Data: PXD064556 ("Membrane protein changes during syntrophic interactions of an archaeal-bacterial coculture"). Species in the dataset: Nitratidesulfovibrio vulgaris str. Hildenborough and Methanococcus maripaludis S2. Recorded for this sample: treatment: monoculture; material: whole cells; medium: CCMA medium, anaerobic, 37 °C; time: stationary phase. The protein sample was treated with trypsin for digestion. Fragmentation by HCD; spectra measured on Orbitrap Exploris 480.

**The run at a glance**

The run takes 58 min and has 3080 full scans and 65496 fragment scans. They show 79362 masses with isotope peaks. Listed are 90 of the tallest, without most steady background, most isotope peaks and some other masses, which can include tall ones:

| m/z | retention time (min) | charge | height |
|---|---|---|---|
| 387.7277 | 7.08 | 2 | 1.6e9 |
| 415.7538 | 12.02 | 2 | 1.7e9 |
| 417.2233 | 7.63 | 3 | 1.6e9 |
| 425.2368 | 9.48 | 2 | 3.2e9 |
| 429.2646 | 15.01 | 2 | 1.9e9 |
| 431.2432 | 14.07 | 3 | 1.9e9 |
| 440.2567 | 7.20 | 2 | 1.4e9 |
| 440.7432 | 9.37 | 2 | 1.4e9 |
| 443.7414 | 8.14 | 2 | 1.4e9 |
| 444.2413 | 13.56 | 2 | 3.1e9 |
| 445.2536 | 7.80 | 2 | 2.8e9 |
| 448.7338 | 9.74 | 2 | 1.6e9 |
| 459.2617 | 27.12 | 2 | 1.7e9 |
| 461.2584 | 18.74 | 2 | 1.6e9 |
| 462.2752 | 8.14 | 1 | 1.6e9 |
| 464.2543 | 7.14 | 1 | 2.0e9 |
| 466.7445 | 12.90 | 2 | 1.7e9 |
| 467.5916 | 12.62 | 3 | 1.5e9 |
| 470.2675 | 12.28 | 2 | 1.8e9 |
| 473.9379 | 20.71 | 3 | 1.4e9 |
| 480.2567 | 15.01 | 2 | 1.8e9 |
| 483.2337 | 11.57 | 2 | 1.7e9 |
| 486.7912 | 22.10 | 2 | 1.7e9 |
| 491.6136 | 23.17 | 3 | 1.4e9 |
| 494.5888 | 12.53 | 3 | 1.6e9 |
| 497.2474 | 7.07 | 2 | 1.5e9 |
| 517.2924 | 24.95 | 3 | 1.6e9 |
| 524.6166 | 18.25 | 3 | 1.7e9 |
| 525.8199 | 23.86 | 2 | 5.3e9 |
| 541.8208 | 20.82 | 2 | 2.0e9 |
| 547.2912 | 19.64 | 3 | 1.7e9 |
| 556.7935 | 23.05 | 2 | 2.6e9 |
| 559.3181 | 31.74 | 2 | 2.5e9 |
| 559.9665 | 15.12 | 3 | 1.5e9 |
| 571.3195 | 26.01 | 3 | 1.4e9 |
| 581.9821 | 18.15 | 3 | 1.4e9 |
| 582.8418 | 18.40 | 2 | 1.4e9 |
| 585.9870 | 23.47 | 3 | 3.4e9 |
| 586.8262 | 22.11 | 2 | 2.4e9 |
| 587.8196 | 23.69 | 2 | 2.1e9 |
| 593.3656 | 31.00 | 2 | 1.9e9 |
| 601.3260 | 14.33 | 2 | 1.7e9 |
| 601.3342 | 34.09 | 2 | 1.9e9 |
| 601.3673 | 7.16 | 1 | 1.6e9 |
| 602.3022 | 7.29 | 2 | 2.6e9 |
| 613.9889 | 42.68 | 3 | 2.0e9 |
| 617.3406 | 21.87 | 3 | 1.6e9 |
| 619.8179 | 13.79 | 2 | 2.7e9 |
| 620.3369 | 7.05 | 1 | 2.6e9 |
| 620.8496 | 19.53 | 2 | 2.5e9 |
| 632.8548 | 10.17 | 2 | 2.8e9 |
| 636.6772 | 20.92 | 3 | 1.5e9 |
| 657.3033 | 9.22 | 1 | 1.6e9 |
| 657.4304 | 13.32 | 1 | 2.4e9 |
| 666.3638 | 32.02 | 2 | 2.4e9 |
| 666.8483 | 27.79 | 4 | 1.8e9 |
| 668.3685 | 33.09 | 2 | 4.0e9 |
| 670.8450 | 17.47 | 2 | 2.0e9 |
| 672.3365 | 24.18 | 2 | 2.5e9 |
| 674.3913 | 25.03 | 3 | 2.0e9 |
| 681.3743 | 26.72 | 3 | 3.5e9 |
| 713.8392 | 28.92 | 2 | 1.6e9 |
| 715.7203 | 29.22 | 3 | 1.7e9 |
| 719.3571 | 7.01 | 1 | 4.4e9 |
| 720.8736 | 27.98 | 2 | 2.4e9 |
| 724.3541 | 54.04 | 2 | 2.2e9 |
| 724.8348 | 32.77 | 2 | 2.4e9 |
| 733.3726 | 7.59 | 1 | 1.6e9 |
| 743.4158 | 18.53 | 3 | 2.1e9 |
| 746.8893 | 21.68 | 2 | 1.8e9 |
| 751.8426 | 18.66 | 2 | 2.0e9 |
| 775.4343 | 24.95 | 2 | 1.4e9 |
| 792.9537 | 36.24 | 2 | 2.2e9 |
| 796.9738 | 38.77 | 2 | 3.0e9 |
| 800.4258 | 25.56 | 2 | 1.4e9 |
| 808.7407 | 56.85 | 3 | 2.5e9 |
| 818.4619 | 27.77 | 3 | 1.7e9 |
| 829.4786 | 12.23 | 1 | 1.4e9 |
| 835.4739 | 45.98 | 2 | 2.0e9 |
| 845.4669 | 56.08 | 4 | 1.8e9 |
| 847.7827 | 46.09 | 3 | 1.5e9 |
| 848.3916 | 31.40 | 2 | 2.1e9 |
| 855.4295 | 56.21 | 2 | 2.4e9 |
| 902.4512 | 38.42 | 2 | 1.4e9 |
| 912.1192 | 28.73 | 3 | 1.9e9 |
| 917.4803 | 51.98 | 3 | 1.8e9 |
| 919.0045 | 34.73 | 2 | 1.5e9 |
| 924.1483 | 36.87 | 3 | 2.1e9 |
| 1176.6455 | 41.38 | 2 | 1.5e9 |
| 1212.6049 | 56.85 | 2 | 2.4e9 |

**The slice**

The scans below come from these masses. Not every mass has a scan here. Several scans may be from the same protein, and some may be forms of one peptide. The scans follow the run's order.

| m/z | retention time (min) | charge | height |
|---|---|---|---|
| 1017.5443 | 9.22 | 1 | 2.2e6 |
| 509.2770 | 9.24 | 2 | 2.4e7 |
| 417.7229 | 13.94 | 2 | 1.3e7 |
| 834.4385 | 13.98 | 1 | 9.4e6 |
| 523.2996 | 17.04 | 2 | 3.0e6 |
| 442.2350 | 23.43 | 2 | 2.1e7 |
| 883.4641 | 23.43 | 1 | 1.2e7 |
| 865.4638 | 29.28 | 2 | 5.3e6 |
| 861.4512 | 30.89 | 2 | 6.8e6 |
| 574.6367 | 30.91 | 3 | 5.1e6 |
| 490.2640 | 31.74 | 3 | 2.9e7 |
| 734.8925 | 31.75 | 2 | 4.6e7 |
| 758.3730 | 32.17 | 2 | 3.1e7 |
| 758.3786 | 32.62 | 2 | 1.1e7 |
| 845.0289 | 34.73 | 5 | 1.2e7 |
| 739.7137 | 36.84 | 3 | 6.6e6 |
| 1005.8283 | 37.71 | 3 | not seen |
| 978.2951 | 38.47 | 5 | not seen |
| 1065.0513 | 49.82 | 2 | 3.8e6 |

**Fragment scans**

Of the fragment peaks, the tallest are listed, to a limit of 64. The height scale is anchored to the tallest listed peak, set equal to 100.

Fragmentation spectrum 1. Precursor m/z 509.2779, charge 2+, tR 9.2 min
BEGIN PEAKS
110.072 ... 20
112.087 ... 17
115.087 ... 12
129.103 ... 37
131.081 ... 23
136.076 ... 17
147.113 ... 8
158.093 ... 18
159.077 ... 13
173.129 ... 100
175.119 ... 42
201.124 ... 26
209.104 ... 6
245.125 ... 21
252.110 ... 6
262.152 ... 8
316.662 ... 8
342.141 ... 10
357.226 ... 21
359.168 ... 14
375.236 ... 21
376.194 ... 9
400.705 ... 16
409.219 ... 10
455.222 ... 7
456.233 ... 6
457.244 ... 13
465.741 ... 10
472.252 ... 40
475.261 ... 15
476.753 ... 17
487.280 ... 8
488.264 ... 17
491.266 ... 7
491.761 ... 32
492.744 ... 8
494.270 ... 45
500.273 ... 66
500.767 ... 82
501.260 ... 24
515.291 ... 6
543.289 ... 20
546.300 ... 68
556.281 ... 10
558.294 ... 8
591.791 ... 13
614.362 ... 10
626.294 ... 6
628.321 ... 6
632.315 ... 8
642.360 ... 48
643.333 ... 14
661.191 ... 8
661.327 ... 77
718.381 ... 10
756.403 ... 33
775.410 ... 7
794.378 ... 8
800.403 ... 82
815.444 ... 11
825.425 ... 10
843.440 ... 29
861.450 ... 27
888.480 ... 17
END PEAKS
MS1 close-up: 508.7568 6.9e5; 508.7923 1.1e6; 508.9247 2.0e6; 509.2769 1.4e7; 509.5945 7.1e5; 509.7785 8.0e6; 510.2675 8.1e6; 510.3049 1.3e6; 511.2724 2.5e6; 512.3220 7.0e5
Candidate: SIRDAVNSR
Certainty: 0.99
Source protein: AP endonuclease, family 2 (MMP1549, Q6LX05)
Matched peaks: 175.119: y1, 262.152: y2, 376.194: y3, 475.261: y4, 546.300: y5, 661.327: y6, 409.219: y7(2+), 201.124: b2, 357.226: b3, 472.252: b4, 543.289: b5, 642.360: b6, 756.403: b7, 843.440: b8, 158.093: y1-NH3, 245.125: y2-NH3, 359.168: y3-NH3, 800.403: y7-NH3, 400.705: y7-NH3(2+), 455.222: b4-NH3, 825.425: b8-H2O, 173.129: a2, 515.291: a5, 614.362: a6, 815.444: a8, 500.273: precursor-H2O(2+), 500.767: precursor-NH3(2+), 112.087: immonium R-NH3

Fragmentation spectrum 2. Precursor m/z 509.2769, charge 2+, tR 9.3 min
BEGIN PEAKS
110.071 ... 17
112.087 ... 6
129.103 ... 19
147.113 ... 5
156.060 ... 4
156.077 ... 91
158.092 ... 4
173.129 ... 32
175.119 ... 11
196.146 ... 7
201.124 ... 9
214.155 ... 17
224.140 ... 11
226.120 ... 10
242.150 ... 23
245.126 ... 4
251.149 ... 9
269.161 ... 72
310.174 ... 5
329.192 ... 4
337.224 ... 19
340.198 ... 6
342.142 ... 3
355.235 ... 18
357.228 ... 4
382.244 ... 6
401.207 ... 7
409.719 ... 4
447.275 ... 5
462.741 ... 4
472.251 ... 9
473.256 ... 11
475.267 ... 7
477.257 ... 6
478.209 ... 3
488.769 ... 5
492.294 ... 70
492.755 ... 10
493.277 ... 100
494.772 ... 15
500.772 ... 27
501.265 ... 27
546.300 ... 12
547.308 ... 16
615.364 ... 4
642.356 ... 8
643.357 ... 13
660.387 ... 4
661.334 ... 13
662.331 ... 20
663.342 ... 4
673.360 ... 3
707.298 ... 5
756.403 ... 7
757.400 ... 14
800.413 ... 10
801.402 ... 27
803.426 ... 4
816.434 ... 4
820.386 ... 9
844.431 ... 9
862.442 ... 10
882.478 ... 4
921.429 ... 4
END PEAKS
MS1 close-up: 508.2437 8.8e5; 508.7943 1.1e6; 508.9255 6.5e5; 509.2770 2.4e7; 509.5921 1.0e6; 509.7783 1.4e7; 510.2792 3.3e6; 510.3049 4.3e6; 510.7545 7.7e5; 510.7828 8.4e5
The same precursor as scan 1 and at about the same time. Recurring here: scan 1's b3, b4, b6, b7, y1, y4, y5 and y6.
Candidate: SIRDAVNSR
Certainty: 0.99
Source protein: AP endonuclease, family 2 (MMP1549, Q6LX05)
Matched peaks: 175.119: y1, 475.267: y4, 546.300: y5, 661.334: y6, 201.124: b2, 357.228: b3, 472.251: b4, 642.356: b6, 756.403: b7, 158.092: y1-NH3, 245.126: y2-NH3, 800.413: y7-NH3, 340.198: b3-NH3, 173.129: a2, 500.772: precursor-NH3(2+), 112.087: immonium R-NH3

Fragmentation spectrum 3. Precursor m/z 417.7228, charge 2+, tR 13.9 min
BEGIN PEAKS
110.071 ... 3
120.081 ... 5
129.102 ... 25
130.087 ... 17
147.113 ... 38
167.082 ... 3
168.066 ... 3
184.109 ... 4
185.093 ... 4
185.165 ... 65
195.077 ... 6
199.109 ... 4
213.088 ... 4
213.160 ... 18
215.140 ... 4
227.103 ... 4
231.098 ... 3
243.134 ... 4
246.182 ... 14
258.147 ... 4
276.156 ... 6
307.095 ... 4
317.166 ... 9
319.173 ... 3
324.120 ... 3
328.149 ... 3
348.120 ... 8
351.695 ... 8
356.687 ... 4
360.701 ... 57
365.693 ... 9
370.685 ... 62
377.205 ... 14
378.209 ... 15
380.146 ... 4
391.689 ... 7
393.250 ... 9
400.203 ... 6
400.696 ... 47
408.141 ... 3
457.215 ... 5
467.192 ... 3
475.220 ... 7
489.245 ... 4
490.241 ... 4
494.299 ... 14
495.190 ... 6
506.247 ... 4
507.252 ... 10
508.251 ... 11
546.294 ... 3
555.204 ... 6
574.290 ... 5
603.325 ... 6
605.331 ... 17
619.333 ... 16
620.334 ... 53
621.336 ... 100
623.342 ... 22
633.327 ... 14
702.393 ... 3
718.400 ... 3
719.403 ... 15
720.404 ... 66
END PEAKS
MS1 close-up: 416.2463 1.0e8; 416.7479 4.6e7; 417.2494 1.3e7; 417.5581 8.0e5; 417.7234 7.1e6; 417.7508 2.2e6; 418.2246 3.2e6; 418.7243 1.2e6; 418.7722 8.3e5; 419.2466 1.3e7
Candidate: NPETFVK
Certainty: 0.99
Source protein: AP endonuclease, family 2 (MMP1549, Q6LX05)
Matched peaks: 147.113: y1, 246.182: y2, 393.250: y3, 494.299: y4, 623.342: y5, 360.701: y6(2+), 129.102: y1-H2O, 130.087: y1-NH3, 605.331: y5-H2O, 351.695: y6-H2O(2+), 195.077: b2-NH3, 324.120: b3-NH3, 184.109: a2, 328.149: int PET, 475.220: int PETF, 574.290: int PETFV, 120.081: immonium F

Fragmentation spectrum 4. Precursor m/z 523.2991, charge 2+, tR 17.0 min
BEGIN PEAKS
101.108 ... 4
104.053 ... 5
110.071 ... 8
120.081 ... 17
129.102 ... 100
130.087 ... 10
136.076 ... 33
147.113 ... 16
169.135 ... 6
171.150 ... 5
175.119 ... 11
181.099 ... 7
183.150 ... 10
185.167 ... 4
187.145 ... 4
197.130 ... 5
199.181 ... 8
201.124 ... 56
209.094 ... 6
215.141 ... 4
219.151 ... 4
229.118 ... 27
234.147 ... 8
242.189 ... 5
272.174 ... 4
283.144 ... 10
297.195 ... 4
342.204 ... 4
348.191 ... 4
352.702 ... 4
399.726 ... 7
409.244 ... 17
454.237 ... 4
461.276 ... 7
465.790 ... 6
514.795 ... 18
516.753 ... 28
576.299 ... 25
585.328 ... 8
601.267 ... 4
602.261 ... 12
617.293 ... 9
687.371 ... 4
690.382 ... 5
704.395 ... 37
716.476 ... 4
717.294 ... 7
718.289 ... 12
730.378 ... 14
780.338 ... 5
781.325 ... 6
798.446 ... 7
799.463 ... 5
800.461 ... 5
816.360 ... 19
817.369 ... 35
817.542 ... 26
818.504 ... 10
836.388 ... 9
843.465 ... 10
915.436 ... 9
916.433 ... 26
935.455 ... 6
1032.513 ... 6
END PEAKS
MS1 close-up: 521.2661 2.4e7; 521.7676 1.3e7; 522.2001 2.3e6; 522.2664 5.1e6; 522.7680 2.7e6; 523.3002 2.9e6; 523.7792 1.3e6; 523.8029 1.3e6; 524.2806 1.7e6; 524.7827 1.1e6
Candidate: DIIKDINSK
Certainty: 0.99
Source protein: AP endonuclease, family 2 (MMP1549, Q6LX05)
Matched peaks: 147.113: y1, 234.147: y2, 348.191: y3, 461.276: y4, 576.299: y5, 704.395: y6, 352.702: y6(2+), 409.244: y7(2+), 465.790: y8(2+), 229.118: b2, 342.204: b3, 585.328: b5, 129.102: y1-H2O, 130.087: y1-NH3, 687.371: y6-NH3, 799.463: y7-H2O, 800.461: y7-NH3, 201.124: a2, 101.108: immonium K

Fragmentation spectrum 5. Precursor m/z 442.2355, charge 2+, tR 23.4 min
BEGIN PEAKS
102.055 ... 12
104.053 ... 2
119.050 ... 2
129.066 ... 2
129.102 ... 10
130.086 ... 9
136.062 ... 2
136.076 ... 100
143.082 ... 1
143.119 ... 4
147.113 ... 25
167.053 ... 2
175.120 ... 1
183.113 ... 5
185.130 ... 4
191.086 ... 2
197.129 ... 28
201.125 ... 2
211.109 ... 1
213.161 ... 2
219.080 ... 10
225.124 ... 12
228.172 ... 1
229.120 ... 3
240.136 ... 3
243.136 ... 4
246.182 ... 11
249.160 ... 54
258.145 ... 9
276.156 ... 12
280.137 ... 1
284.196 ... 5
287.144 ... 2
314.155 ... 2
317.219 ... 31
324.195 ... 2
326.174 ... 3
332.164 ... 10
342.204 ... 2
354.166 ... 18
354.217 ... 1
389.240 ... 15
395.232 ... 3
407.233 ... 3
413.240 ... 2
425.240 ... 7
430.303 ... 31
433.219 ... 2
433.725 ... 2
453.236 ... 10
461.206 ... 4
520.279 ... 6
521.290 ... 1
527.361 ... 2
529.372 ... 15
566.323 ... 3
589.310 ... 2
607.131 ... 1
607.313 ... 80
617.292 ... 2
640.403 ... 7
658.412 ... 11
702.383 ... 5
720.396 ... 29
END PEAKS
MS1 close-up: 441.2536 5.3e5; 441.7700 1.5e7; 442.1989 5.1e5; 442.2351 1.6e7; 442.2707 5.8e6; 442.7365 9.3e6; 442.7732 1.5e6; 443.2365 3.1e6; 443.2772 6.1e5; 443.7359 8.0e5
Candidate: YLSMLEK
Certainty: 0.99
Source protein: AP endonuclease, family 2 (MMP1549, Q6LX05)
Matched peaks: 147.113: y1, 276.156: y2, 389.240: y3, 520.279: y4, 607.313: y5, 720.396: y6, 129.102: y1-H2O, 130.086: y1-NH3, 258.145: y2-H2O, 702.383: y6-H2O, 249.160: a2, 433.725: precursor-NH3(2+), 183.113: int LS-H2O, 191.086: int SM-CO, 201.125: int LS, 219.080: int SM, 225.124: int LE-H2O, 243.136: int LE, 314.155: int LSM-H2O, 332.164: int LSM, 461.206: int SMLE, 102.055: immonium E, 104.053: immonium M, 136.076: immonium Y

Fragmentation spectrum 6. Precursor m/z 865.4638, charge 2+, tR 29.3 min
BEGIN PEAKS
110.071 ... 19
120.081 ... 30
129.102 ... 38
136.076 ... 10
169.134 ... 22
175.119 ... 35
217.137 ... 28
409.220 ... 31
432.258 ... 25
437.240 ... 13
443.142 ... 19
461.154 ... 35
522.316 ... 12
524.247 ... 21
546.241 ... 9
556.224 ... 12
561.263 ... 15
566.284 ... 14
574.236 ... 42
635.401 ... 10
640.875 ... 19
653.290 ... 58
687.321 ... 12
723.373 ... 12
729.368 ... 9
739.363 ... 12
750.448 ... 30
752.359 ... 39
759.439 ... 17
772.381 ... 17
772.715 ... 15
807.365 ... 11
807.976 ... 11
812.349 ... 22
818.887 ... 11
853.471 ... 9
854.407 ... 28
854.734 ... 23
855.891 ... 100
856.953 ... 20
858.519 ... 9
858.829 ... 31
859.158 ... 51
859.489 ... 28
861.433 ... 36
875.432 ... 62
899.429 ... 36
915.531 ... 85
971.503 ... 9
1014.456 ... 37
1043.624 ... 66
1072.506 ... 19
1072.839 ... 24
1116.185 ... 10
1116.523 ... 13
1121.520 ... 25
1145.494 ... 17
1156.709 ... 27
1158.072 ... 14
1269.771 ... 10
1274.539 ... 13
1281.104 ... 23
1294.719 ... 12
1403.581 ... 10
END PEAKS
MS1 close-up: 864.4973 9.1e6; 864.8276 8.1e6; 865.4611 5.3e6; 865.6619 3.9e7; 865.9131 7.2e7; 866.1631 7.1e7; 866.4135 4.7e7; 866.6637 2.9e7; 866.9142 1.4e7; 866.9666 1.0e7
Candidate: no confident match
Several fragments fit a peptide of similar m/z: IMGHRQPGEDYKTVHPPLEEMDFVEDYAR [z=4] - 175.119: y1, 409.220: y3, 524.247: y4, 653.290: y5, 723.373: b6, 752.359: y6, 899.429: y7, 1014.456: y8, 1121.520: b10, 1145.494: y9, 1274.539: y10, 1403.581: y11

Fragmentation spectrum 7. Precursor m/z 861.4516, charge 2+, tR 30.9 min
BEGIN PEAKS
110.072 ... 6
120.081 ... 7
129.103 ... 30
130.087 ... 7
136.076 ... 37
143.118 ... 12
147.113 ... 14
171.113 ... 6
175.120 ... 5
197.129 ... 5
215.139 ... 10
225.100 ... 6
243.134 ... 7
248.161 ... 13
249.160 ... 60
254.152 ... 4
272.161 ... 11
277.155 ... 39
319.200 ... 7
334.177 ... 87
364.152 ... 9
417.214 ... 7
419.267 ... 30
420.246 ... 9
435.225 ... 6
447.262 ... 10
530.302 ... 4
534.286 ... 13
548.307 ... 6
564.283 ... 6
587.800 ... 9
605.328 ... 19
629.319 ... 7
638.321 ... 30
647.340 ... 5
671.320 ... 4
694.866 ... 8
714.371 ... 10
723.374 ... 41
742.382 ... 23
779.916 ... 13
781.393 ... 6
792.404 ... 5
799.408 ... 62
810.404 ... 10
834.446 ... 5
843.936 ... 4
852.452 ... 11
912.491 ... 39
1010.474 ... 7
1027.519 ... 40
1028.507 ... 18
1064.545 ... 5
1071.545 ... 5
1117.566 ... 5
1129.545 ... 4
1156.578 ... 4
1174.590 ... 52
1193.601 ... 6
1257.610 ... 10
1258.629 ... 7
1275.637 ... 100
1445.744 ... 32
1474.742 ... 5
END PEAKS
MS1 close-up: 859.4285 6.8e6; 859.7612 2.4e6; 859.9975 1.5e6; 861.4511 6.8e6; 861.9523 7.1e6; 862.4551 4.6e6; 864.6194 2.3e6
Candidate: YLGITFDIGHANTATK
Certainty: 0.99
Source protein: AP endonuclease, family 2 (MMP1549, Q6LX05)
Matched peaks: 147.113: y1, 248.161: y2, 319.200: y3, 420.246: y4, 534.286: y5, 605.328: y6, 742.382: y7, 799.408: y8, 912.491: y9, 1027.519: y10, 1174.590: y11, 587.800: y11(2+), 1275.637: y12, 638.321: y12(2+), 694.866: y13(2+), 1445.744: y14, 723.374: y14(2+), 779.916: y15(2+), 277.155: b2, 334.177: b3, 447.262: b4, 548.307: b5, 810.404: b7, 1117.566: b10, 1474.742: b14, 129.103: y1-H2O, 130.087: y1-NH3, 781.393: y8-H2O, 1156.578: y11-H2O, 629.319: y12-H2O(2+), 714.371: y14-H2O(2+), 530.302: b5-H2O, 249.160: a2, 419.267: a4, 143.118: int LG-CO, 171.113: int LG, 197.129: int IT-H2O, 215.139: int IT, 254.152: int GIT-H2O, 272.161: int GIT, 364.152: int TFD, 110.072: immonium H, 120.081: immonium F, 136.076: immonium Y

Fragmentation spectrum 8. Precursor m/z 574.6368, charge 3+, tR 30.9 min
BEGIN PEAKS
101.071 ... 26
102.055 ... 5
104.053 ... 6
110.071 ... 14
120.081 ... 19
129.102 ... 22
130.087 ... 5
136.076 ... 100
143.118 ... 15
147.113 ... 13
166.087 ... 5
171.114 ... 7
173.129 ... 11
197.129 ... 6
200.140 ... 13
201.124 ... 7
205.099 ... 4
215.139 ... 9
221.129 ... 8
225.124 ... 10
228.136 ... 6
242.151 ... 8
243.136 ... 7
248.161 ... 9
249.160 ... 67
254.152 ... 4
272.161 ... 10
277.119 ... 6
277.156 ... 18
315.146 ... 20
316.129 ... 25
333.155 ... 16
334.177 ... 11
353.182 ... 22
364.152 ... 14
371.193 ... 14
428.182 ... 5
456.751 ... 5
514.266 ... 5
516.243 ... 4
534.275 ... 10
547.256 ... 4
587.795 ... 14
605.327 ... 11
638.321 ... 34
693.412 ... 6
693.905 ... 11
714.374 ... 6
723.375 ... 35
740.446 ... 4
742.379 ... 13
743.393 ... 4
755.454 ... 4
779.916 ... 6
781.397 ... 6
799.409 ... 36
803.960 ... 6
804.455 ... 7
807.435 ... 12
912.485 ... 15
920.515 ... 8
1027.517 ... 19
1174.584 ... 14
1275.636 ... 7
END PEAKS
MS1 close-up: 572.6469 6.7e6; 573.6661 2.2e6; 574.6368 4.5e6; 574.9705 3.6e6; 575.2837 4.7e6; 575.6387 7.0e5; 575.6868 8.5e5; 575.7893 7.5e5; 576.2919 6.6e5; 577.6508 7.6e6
Same neutral mass as scan 7, at another charge and at about the same time. Shared peaks include scan 7's y9, y10, y11, y11(2+), y12, y12(2+), y14(2+) and y15(2+).
Candidate: YLGITFDIGHANTATK
Certainty: 0.99
Source protein: AP endonuclease, family 2 (MMP1549, Q6LX05)
Matched peaks: 147.113: y1, 248.161: y2, 605.327: y6, 742.379: y7, 799.409: y8, 912.485: y9, 456.751: y9(2+), 1027.517: y10, 514.266: y10(2+), 1174.584: y11, 587.795: y11(2+), 1275.636: y12, 638.321: y12(2+), 723.375: y14(2+), 779.916: y15(2+), 277.156: b2, 334.177: b3, 129.102: y1-H2O, 130.087: y1-NH3, 781.397: y8-H2O, 714.374: y14-H2O(2+), 249.160: a2, 143.118: int LG-CO, 171.114: int LG, 197.129: int IT-H2O, 215.139: int IT, 254.152: int GIT-H2O, 272.161: int GIT, 364.152: int TFD, 110.071: immonium H, 120.081: immonium F, 136.076: immonium Y

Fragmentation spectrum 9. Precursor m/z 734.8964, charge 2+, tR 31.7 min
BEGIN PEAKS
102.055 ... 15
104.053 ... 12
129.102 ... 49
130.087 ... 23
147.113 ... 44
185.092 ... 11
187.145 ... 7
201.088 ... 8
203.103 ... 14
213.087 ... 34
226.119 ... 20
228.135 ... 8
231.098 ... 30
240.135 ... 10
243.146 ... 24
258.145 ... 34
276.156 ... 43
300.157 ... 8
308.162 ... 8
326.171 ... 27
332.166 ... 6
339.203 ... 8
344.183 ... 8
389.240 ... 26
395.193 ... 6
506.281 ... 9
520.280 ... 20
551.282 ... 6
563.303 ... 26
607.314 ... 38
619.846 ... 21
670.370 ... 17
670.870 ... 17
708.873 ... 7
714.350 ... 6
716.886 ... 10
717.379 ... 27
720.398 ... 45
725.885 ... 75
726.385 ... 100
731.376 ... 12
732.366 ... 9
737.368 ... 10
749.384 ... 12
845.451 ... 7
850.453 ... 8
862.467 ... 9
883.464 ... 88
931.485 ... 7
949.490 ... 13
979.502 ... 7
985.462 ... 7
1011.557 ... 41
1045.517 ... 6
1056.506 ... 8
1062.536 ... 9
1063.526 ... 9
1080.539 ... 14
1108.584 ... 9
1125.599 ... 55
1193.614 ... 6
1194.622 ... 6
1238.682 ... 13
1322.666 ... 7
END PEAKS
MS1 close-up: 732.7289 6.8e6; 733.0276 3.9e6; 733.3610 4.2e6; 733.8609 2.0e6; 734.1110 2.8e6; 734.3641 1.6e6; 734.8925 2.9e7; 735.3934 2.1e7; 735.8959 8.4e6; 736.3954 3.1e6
Relative to scan 5, this peptide measures about 585.32 Da heavier. Recurring here: that scan's y1, y2, y3, y4, y5 and y6.
Candidate: ETINKYLSMLEK
Certainty: 0.99
Source protein: AP endonuclease, family 2 (MMP1549, Q6LX05)
Matched peaks: 147.113: y1, 276.156: y2, 389.240: y3, 520.280: y4, 607.314: y5, 720.398: y6, 883.464: y7, 1011.557: y8, 506.281: y8(2+), 1125.599: y9, 563.303: y9(2+), 1238.682: y10, 619.846: y10(2+), 670.370: y11(2+), 231.098: b2, 344.183: b3, 749.384: b6, 862.467: b7, 1080.539: b9, 1322.666: b11, 129.102: y1-H2O, 130.087: y1-NH3, 258.145: y2-H2O, 213.087: b2-H2O, 326.171: b3-H2O, 731.376: b6-H2O, 931.485: b8-H2O, 1062.536: b9-H2O, 102.055: a1, 203.103: a2, 725.885: precursor-H2O(2+), 228.135: int IN, 243.146: int NK, 332.166: int LSM, 104.053: immonium M, 670.870: y11(2+)+i, 726.385: precursor-H2O(2+)+i

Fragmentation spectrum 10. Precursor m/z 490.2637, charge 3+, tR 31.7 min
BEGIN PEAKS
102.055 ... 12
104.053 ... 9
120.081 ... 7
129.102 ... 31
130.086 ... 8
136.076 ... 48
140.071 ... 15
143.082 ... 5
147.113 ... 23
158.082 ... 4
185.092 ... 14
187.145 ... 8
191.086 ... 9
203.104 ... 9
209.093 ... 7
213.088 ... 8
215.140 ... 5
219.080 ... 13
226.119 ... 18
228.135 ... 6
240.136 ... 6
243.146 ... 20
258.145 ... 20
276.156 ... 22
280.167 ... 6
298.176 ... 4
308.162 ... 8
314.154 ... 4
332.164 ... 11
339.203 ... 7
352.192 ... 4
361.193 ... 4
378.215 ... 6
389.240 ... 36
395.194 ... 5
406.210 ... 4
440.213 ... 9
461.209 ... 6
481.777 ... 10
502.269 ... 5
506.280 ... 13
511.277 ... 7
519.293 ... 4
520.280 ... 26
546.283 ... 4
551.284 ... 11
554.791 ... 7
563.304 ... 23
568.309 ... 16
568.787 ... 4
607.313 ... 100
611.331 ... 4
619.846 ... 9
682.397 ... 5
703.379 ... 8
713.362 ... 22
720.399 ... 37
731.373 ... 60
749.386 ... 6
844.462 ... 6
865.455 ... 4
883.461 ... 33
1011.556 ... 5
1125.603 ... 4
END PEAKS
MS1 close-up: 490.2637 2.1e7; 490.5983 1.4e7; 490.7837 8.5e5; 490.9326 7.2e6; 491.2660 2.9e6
The same neutral mass as scan 9, in a different charge state and at about the same time. The peaks in common include scan 9's y5, y6, y7, y8, y8(2+), y9, y9(2+) and y10(2+).
Candidate: ETINKYLSMLEK
Certainty: 0.99
Source protein: AP endonuclease, family 2 (MMP1549, Q6LX05)
Matched peaks: 147.113: y1, 276.156: y2, 389.240: y3, 520.280: y4, 607.313: y5, 720.399: y6, 883.461: y7, 1011.556: y8, 506.280: y8(2+), 1125.603: y9, 563.304: y9(2+), 619.846: y10(2+), 749.386: b6, 129.102: y1-H2O, 130.086: y1-NH3, 258.145: y2-H2O, 502.269: y4-H2O, 352.192: y6-NH3(2+), 865.455: y7-H2O, 554.791: y9-NH3(2+), 611.331: y10-NH3(2+), 213.088: b2-H2O, 440.213: b4-H2O, 568.309: b5-H2O, 731.373: b6-H2O, 844.462: b7-H2O, 102.055: a1, 203.104: a2, 187.145: int TI-CO, 191.086: int SM-CO, 215.140: int TI, 219.080: int SM, 228.135: int IN, 243.146: int NK, 314.154: int LSM-H2O, 332.164: int LSM, 406.210: int NKY, 461.209: int SMLE, 519.293: int INKY, 104.053: immonium M, 136.076: immonium Y

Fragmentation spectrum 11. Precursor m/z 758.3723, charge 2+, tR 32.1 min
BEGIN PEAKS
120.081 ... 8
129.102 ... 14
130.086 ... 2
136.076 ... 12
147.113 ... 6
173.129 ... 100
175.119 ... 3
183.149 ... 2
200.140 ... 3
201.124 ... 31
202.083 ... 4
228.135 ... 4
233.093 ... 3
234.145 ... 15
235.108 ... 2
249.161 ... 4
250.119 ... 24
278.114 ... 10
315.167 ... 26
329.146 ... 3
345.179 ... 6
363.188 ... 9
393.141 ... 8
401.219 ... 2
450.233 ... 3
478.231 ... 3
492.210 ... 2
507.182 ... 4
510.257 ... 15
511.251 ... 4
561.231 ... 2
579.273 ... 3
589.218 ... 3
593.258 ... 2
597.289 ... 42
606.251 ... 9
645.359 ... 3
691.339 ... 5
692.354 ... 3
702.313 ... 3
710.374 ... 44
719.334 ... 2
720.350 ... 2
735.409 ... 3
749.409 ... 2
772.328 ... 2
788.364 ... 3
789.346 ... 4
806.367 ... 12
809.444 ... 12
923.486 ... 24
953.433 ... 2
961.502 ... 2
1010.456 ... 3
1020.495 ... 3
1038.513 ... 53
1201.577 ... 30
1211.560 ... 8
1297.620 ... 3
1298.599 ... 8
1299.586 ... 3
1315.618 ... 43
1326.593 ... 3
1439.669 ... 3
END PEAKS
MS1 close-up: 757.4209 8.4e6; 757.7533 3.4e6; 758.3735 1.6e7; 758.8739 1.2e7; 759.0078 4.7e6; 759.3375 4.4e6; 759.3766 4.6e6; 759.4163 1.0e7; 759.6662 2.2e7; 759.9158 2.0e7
Candidate: SINYDNVLSFESK
Certainty: 0.99
Source protein: AP endonuclease, family 2 (MMP1549, Q6LX05)
Matched peaks: 147.113: y1, 234.145: y2, 363.188: y3, 510.257: y4, 597.289: y5, 710.374: y6, 809.444: y7, 923.486: y8, 1038.513: y9, 1201.577: y10, 1315.618: y11, 201.124: b2, 315.167: b3, 478.231: b4, 593.258: b5, 806.367: b7, 129.102: y1-H2O, 130.086: y1-NH3, 345.179: y3-H2O, 579.273: y5-H2O, 1020.495: y9-H2O, 511.251: y9-NH3(2+), 1297.620: y11-H2O, 1298.599: y11-NH3, 788.364: b7-H2O, 789.346: b7-NH3, 173.129: a2, 450.233: a4, 200.140: int IN-CO, 228.135: int IN, 235.108: int SF, 250.119: int NY-CO, 278.114: int NY, 329.146: int DNV, 393.141: int NYD, 492.210: int YDNV, 507.182: int NYDN, 120.081: immonium F, 136.076: immonium Y

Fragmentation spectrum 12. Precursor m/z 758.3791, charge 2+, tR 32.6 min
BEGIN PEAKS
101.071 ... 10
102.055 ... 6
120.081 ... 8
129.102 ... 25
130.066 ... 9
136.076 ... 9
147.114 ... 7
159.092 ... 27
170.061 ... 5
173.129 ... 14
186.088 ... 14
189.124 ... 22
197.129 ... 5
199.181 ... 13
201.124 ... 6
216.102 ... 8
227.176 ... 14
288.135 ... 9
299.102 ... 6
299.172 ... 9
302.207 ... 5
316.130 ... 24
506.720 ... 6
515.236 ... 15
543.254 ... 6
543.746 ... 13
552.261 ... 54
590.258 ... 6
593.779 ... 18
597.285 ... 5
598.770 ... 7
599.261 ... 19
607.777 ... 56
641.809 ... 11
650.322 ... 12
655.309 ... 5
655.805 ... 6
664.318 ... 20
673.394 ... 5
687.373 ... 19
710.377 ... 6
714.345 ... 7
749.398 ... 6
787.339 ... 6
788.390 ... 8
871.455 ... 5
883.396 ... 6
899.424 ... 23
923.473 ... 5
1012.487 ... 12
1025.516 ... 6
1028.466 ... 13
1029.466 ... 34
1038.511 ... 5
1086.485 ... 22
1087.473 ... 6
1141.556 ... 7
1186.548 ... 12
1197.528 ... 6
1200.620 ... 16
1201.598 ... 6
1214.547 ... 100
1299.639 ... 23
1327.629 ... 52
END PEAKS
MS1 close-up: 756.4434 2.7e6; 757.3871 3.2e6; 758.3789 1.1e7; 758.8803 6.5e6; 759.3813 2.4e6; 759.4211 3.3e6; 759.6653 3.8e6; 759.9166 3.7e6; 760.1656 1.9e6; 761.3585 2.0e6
Same precursor as scan 11. Recurring here: that scan's b2, y1, y5, y6, y8, y9 and y10.
Candidate: SINYDNVLSFESK
Certainty: 0.90
Source protein: AP endonuclease, family 2 (MMP1549, Q6LX05)
Matched peaks: 147.114: y1, 597.285: y5, 710.377: y6, 923.473: y8, 1038.511: y9, 1201.598: y10, 201.124: b2, 129.102: y1-H2O, 173.129: a2, 102.055: immonium E, 120.081: immonium F, 136.076: immonium Y

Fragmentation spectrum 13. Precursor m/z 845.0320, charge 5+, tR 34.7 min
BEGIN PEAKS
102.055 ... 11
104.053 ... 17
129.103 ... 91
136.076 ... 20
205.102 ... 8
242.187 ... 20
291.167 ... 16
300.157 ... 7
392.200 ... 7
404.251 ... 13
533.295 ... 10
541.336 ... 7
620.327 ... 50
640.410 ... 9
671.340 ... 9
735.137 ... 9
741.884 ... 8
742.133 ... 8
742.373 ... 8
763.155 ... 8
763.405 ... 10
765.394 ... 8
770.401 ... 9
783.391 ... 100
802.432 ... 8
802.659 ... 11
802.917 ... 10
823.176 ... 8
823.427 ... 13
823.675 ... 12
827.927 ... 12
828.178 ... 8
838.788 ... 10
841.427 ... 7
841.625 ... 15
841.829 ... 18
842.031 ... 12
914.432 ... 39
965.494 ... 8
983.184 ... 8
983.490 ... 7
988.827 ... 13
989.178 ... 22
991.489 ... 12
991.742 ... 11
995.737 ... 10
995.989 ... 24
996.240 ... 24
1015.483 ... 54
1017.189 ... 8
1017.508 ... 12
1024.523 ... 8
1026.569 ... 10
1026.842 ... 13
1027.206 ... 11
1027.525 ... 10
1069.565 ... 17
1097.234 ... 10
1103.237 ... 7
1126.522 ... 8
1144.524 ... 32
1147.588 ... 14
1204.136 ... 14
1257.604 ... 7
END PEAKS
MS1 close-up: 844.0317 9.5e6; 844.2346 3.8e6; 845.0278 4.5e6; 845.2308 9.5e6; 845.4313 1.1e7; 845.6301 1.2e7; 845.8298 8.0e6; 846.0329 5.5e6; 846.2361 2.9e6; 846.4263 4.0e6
Candidate: unassigned
Several fragments fit a peptide of similar m/z: ENDALETMYSEIGSK [z=2] - 291.167: y3, 404.251: y4, 533.295: y5, 620.327: y6, 783.391: y7, 914.432: y8, 1015.483: y9, 1144.524: y10, 1257.604: y11

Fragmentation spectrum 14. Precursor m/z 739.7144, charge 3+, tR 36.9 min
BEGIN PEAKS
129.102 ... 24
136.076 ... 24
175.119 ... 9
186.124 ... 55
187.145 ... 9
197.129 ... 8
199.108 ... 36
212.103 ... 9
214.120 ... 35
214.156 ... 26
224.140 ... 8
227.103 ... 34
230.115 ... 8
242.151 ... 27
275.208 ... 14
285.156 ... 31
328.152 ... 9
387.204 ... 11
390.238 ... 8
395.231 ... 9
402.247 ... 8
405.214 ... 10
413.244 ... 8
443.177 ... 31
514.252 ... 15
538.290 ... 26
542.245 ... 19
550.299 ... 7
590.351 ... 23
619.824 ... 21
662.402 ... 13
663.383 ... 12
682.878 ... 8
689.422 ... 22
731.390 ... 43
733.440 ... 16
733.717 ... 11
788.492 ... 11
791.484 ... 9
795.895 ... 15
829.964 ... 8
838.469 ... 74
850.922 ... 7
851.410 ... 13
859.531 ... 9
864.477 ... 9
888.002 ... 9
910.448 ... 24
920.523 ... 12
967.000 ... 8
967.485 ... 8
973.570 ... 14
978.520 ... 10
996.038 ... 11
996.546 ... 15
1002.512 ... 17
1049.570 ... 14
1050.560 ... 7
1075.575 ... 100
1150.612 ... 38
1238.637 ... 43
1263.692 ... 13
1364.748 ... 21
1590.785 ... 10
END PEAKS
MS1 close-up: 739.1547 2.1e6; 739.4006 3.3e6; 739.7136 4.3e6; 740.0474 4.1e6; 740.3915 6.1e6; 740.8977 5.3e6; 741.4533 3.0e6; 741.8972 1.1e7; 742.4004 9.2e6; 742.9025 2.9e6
Candidate: no reliable match
Several fragments fit a peptide of similar m/z: QIYPNMAFLGVAR [z=2] - 175.119: y1, 242.151: b2, 402.247: y4, 405.214: b3, 662.402: y6, 733.440: y7, 864.477: y8, 978.520: y9, 1075.575: y10, 1238.637: y11

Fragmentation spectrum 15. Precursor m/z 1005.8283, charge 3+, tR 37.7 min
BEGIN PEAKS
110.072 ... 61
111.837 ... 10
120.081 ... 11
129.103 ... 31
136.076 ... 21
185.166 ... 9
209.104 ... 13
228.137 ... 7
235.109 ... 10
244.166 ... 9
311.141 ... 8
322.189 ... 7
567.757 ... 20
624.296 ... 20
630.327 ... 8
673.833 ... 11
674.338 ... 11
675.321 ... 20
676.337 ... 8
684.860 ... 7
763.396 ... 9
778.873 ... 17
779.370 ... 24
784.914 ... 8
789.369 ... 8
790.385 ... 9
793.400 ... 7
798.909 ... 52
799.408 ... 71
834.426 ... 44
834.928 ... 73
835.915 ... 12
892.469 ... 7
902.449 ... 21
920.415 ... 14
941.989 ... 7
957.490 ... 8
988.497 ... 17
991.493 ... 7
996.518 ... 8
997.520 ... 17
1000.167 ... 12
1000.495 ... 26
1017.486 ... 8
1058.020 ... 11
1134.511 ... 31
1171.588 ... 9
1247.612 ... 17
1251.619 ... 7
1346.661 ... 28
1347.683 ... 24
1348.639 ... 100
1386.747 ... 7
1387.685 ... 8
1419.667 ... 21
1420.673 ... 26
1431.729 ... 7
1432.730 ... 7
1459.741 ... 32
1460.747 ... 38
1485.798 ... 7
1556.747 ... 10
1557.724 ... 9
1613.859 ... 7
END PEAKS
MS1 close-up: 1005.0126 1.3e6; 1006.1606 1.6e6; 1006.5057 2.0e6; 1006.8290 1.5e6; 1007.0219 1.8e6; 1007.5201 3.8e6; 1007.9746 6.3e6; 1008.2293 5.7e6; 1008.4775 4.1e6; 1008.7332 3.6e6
Candidate: NLREEYDVDLVIHAPFSDLNPASMNR
Certainty: 0.90
Source protein: AP endonuclease, family 2 (MMP1549, Q6LX05)
Matched peaks: 675.321: y6, 789.369: y7, 902.449: y8, 1017.486: y9, 1348.639: y12, 1419.667: y13, 1556.747: y14, 778.873: y14(2+), 228.137: b2, 920.415: b7, 1134.511: b9, 567.757: b9(2+), 1247.612: b10, 624.296: b10(2+), 1346.661: b11, 673.833: b11(2+), 1459.741: b12, 798.909: b13(2+), 834.426: b14(2+), 790.385: b13-NH3(2+), 991.493: b17-NH3(2+), 1000.167: precursor-NH3(3+), 209.104: int HA, 235.109: int FS, 322.189: int IHA, 110.072: immonium H, 120.081: immonium F, 136.076: immonium Y, 674.338: b11(2+)+i, 779.370: y14(2+)+i, 799.408: b13(2+)+i, 834.928: b14(2+)+i, 1000.495: precursor-NH3(3+)+i, 1420.673: y13+i, 1460.747: b12+i

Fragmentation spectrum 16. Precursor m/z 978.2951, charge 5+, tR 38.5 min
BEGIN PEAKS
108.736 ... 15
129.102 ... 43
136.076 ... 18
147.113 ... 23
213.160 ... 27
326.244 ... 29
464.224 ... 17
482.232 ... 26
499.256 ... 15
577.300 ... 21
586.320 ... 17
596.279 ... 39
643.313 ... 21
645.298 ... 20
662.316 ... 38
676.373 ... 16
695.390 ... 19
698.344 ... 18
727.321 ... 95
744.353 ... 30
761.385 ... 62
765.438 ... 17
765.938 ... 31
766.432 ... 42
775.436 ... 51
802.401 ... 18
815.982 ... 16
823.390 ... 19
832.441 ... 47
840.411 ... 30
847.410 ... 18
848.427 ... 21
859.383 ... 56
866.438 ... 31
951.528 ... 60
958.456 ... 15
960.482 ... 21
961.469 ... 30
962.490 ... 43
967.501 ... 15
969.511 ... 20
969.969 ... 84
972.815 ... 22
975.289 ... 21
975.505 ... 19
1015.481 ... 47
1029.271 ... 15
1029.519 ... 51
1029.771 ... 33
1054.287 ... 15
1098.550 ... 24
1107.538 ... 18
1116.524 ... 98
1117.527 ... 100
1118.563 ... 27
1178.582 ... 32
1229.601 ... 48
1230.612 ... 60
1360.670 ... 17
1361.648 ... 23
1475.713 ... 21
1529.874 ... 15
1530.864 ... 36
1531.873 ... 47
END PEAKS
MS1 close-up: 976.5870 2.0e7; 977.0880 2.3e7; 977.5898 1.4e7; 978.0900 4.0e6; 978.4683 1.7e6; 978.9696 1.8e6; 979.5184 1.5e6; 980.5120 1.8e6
Candidate: no peptide assigned
Several fragments fit a peptide of similar m/z: SHIQNM[Oxidation]ITGVTDGFEYK [z=2] - 147.113: y1, 643.313: y5, 727.321: b6, 859.383: y7, 958.456: y8, 1116.524: y10, 1229.601: y11

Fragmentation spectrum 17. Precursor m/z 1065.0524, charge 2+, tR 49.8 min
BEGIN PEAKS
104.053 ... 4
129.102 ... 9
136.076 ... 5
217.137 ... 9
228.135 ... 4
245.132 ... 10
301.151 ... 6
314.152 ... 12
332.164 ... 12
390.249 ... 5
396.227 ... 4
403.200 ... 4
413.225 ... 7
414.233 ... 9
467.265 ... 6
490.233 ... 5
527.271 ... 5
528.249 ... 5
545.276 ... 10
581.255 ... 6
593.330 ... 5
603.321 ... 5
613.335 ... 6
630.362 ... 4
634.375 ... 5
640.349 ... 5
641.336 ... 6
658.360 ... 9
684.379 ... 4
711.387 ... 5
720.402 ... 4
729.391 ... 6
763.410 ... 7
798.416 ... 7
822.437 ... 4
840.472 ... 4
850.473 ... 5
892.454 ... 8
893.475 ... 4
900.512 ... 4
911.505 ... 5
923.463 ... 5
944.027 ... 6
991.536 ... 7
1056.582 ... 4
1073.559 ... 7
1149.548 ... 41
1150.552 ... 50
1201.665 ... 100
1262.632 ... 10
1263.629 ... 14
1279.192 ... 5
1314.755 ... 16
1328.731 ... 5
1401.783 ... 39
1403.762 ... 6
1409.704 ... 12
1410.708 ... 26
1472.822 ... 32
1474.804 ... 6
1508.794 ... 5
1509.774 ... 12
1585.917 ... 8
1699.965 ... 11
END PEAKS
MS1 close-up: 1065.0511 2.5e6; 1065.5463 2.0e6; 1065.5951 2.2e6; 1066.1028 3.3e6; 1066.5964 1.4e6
Candidate: YGISSLVFLPETLQSSMEK
Certainty: 0.90
Source protein: AP endonuclease, family 2 (MMP1549, Q6LX05)
Matched peaks: 581.255: y5, 923.463: y8, 1149.548: y10, 1262.632: y11, 1409.704: y12, 1508.794: y13, 720.402: b7, 129.102: y1-H2O, 403.200: b4-H2O, 490.233: b5-H2O, 603.321: b6-H2O, 104.053: immonium M, 136.076: immonium Y, 1150.552: y10+i, 1263.629: y11+i
Probably mixed in: MLSVNLASLPIVEEMISRK [z=2] - 245.132: b2, 332.164: b3, 390.249: y3, 545.276: b5, 634.375: y5, 658.360: b6, 892.454: y7, 1201.665: y10, 1314.755: y11, 1401.783: y12, 1472.822: y13

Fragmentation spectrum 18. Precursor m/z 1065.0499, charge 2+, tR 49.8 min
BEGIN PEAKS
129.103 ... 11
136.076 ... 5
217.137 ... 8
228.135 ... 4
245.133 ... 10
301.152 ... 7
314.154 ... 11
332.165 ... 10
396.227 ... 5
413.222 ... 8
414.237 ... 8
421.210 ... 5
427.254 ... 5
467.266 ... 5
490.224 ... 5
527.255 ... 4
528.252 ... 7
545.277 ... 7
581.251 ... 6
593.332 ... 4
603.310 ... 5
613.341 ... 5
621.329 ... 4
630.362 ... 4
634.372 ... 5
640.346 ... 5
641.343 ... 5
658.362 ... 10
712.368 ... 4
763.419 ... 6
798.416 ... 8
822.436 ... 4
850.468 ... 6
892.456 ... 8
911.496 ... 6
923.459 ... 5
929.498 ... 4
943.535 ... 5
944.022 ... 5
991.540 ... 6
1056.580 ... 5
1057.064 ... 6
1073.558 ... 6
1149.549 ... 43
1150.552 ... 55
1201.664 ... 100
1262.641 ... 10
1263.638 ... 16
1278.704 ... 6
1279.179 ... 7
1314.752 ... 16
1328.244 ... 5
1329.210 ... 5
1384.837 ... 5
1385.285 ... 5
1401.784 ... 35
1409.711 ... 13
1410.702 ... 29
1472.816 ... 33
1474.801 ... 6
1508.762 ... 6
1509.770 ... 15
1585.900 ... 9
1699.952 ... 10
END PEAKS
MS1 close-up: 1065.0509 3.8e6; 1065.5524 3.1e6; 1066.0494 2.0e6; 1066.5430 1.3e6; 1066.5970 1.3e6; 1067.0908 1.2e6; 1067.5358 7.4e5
Same precursor as scan 17 and at about the same time. Shared peaks include that scan's y5, y8, y10, y11, y12 and y13.
Candidate: YGISSLVFLPETLQSSMEK
Certainty: 0.90
Source protein: AP endonuclease, family 2 (MMP1549, Q6LX05)
Matched peaks: 581.251: y5, 923.459: y8, 1149.549: y10, 1262.641: y11, 1409.711: y12, 1508.762: y13, 421.210: b4, 621.329: b6, 129.103: y1-H2O, 490.224: b5-H2O, 603.310: b6-H2O, 593.332: a6, 136.076: immonium Y, 1150.552: y10+i
Probably mixed in: MLSVNLASLPIVEEMISRK [z=2] - 245.133: b2, 332.165: b3, 545.277: b5, 634.372: y5, 658.362: b6, 763.419: y6, 892.456: y7, 1201.664: y10, 1314.752: y11, 1401.784: y12, 1472.816: y13, 1585.900: y14, 1699.952: y15

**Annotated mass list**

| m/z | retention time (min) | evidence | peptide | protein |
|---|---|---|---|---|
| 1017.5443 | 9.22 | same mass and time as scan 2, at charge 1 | SIRDAVNSR | AP endonuclease, family 2 (Q6LX05) |
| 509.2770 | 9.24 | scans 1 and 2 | SIRDAVNSR | AP endonuclease, family 2 (Q6LX05) |
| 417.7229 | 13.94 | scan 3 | NPETFVK | AP endonuclease, family 2 (Q6LX05) |
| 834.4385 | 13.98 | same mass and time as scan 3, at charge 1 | NPETFVK | AP endonuclease, family 2 (Q6LX05) |
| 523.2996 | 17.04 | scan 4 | DIIKDINSK | AP endonuclease, family 2 (Q6LX05) |
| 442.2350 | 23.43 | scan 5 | YLSMLEK | AP endonuclease, family 2 (Q6LX05) |
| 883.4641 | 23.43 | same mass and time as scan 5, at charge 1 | YLSMLEK | AP endonuclease, family 2 (Q6LX05) |
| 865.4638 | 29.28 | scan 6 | unassigned | - |
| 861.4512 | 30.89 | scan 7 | YLGITFDIGHANTATK | AP endonuclease, family 2 (Q6LX05) |
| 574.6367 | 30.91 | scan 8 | YLGITFDIGHANTATK | AP endonuclease, family 2 (Q6LX05) |
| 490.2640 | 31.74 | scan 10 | ETINKYLSMLEK | AP endonuclease, family 2 (Q6LX05) |
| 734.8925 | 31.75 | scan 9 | ETINKYLSMLEK | AP endonuclease, family 2 (Q6LX05) |
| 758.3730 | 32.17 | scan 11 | SINYDNVLSFESK | AP endonuclease, family 2 (Q6LX05) |
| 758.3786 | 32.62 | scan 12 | SINYDNVLSFESK | AP endonuclease, family 2 (Q6LX05) |
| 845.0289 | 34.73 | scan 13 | unassigned | - |
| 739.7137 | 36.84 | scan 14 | unassigned | - |
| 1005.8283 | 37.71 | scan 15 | NLREEYDVDLVIHAPFSDLNPASMNR | AP endonuclease, family 2 (Q6LX05) |
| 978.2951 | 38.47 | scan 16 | unassigned | - |
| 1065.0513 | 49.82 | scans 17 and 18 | YGISSLVFLPETLQSSMEK | AP endonuclease, family 2 (Q6LX05) |

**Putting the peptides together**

- Scans 1, 2, 3, 4, 5, 7, 8, 9, 10, 11, 12, 15, 17 and 18: 9 peptides of AP endonuclease, family 2 (MMP1549, Q6LX05). These scans cover residues 3-21, 50-75, 161-192 and 235-268 of its 268 residues.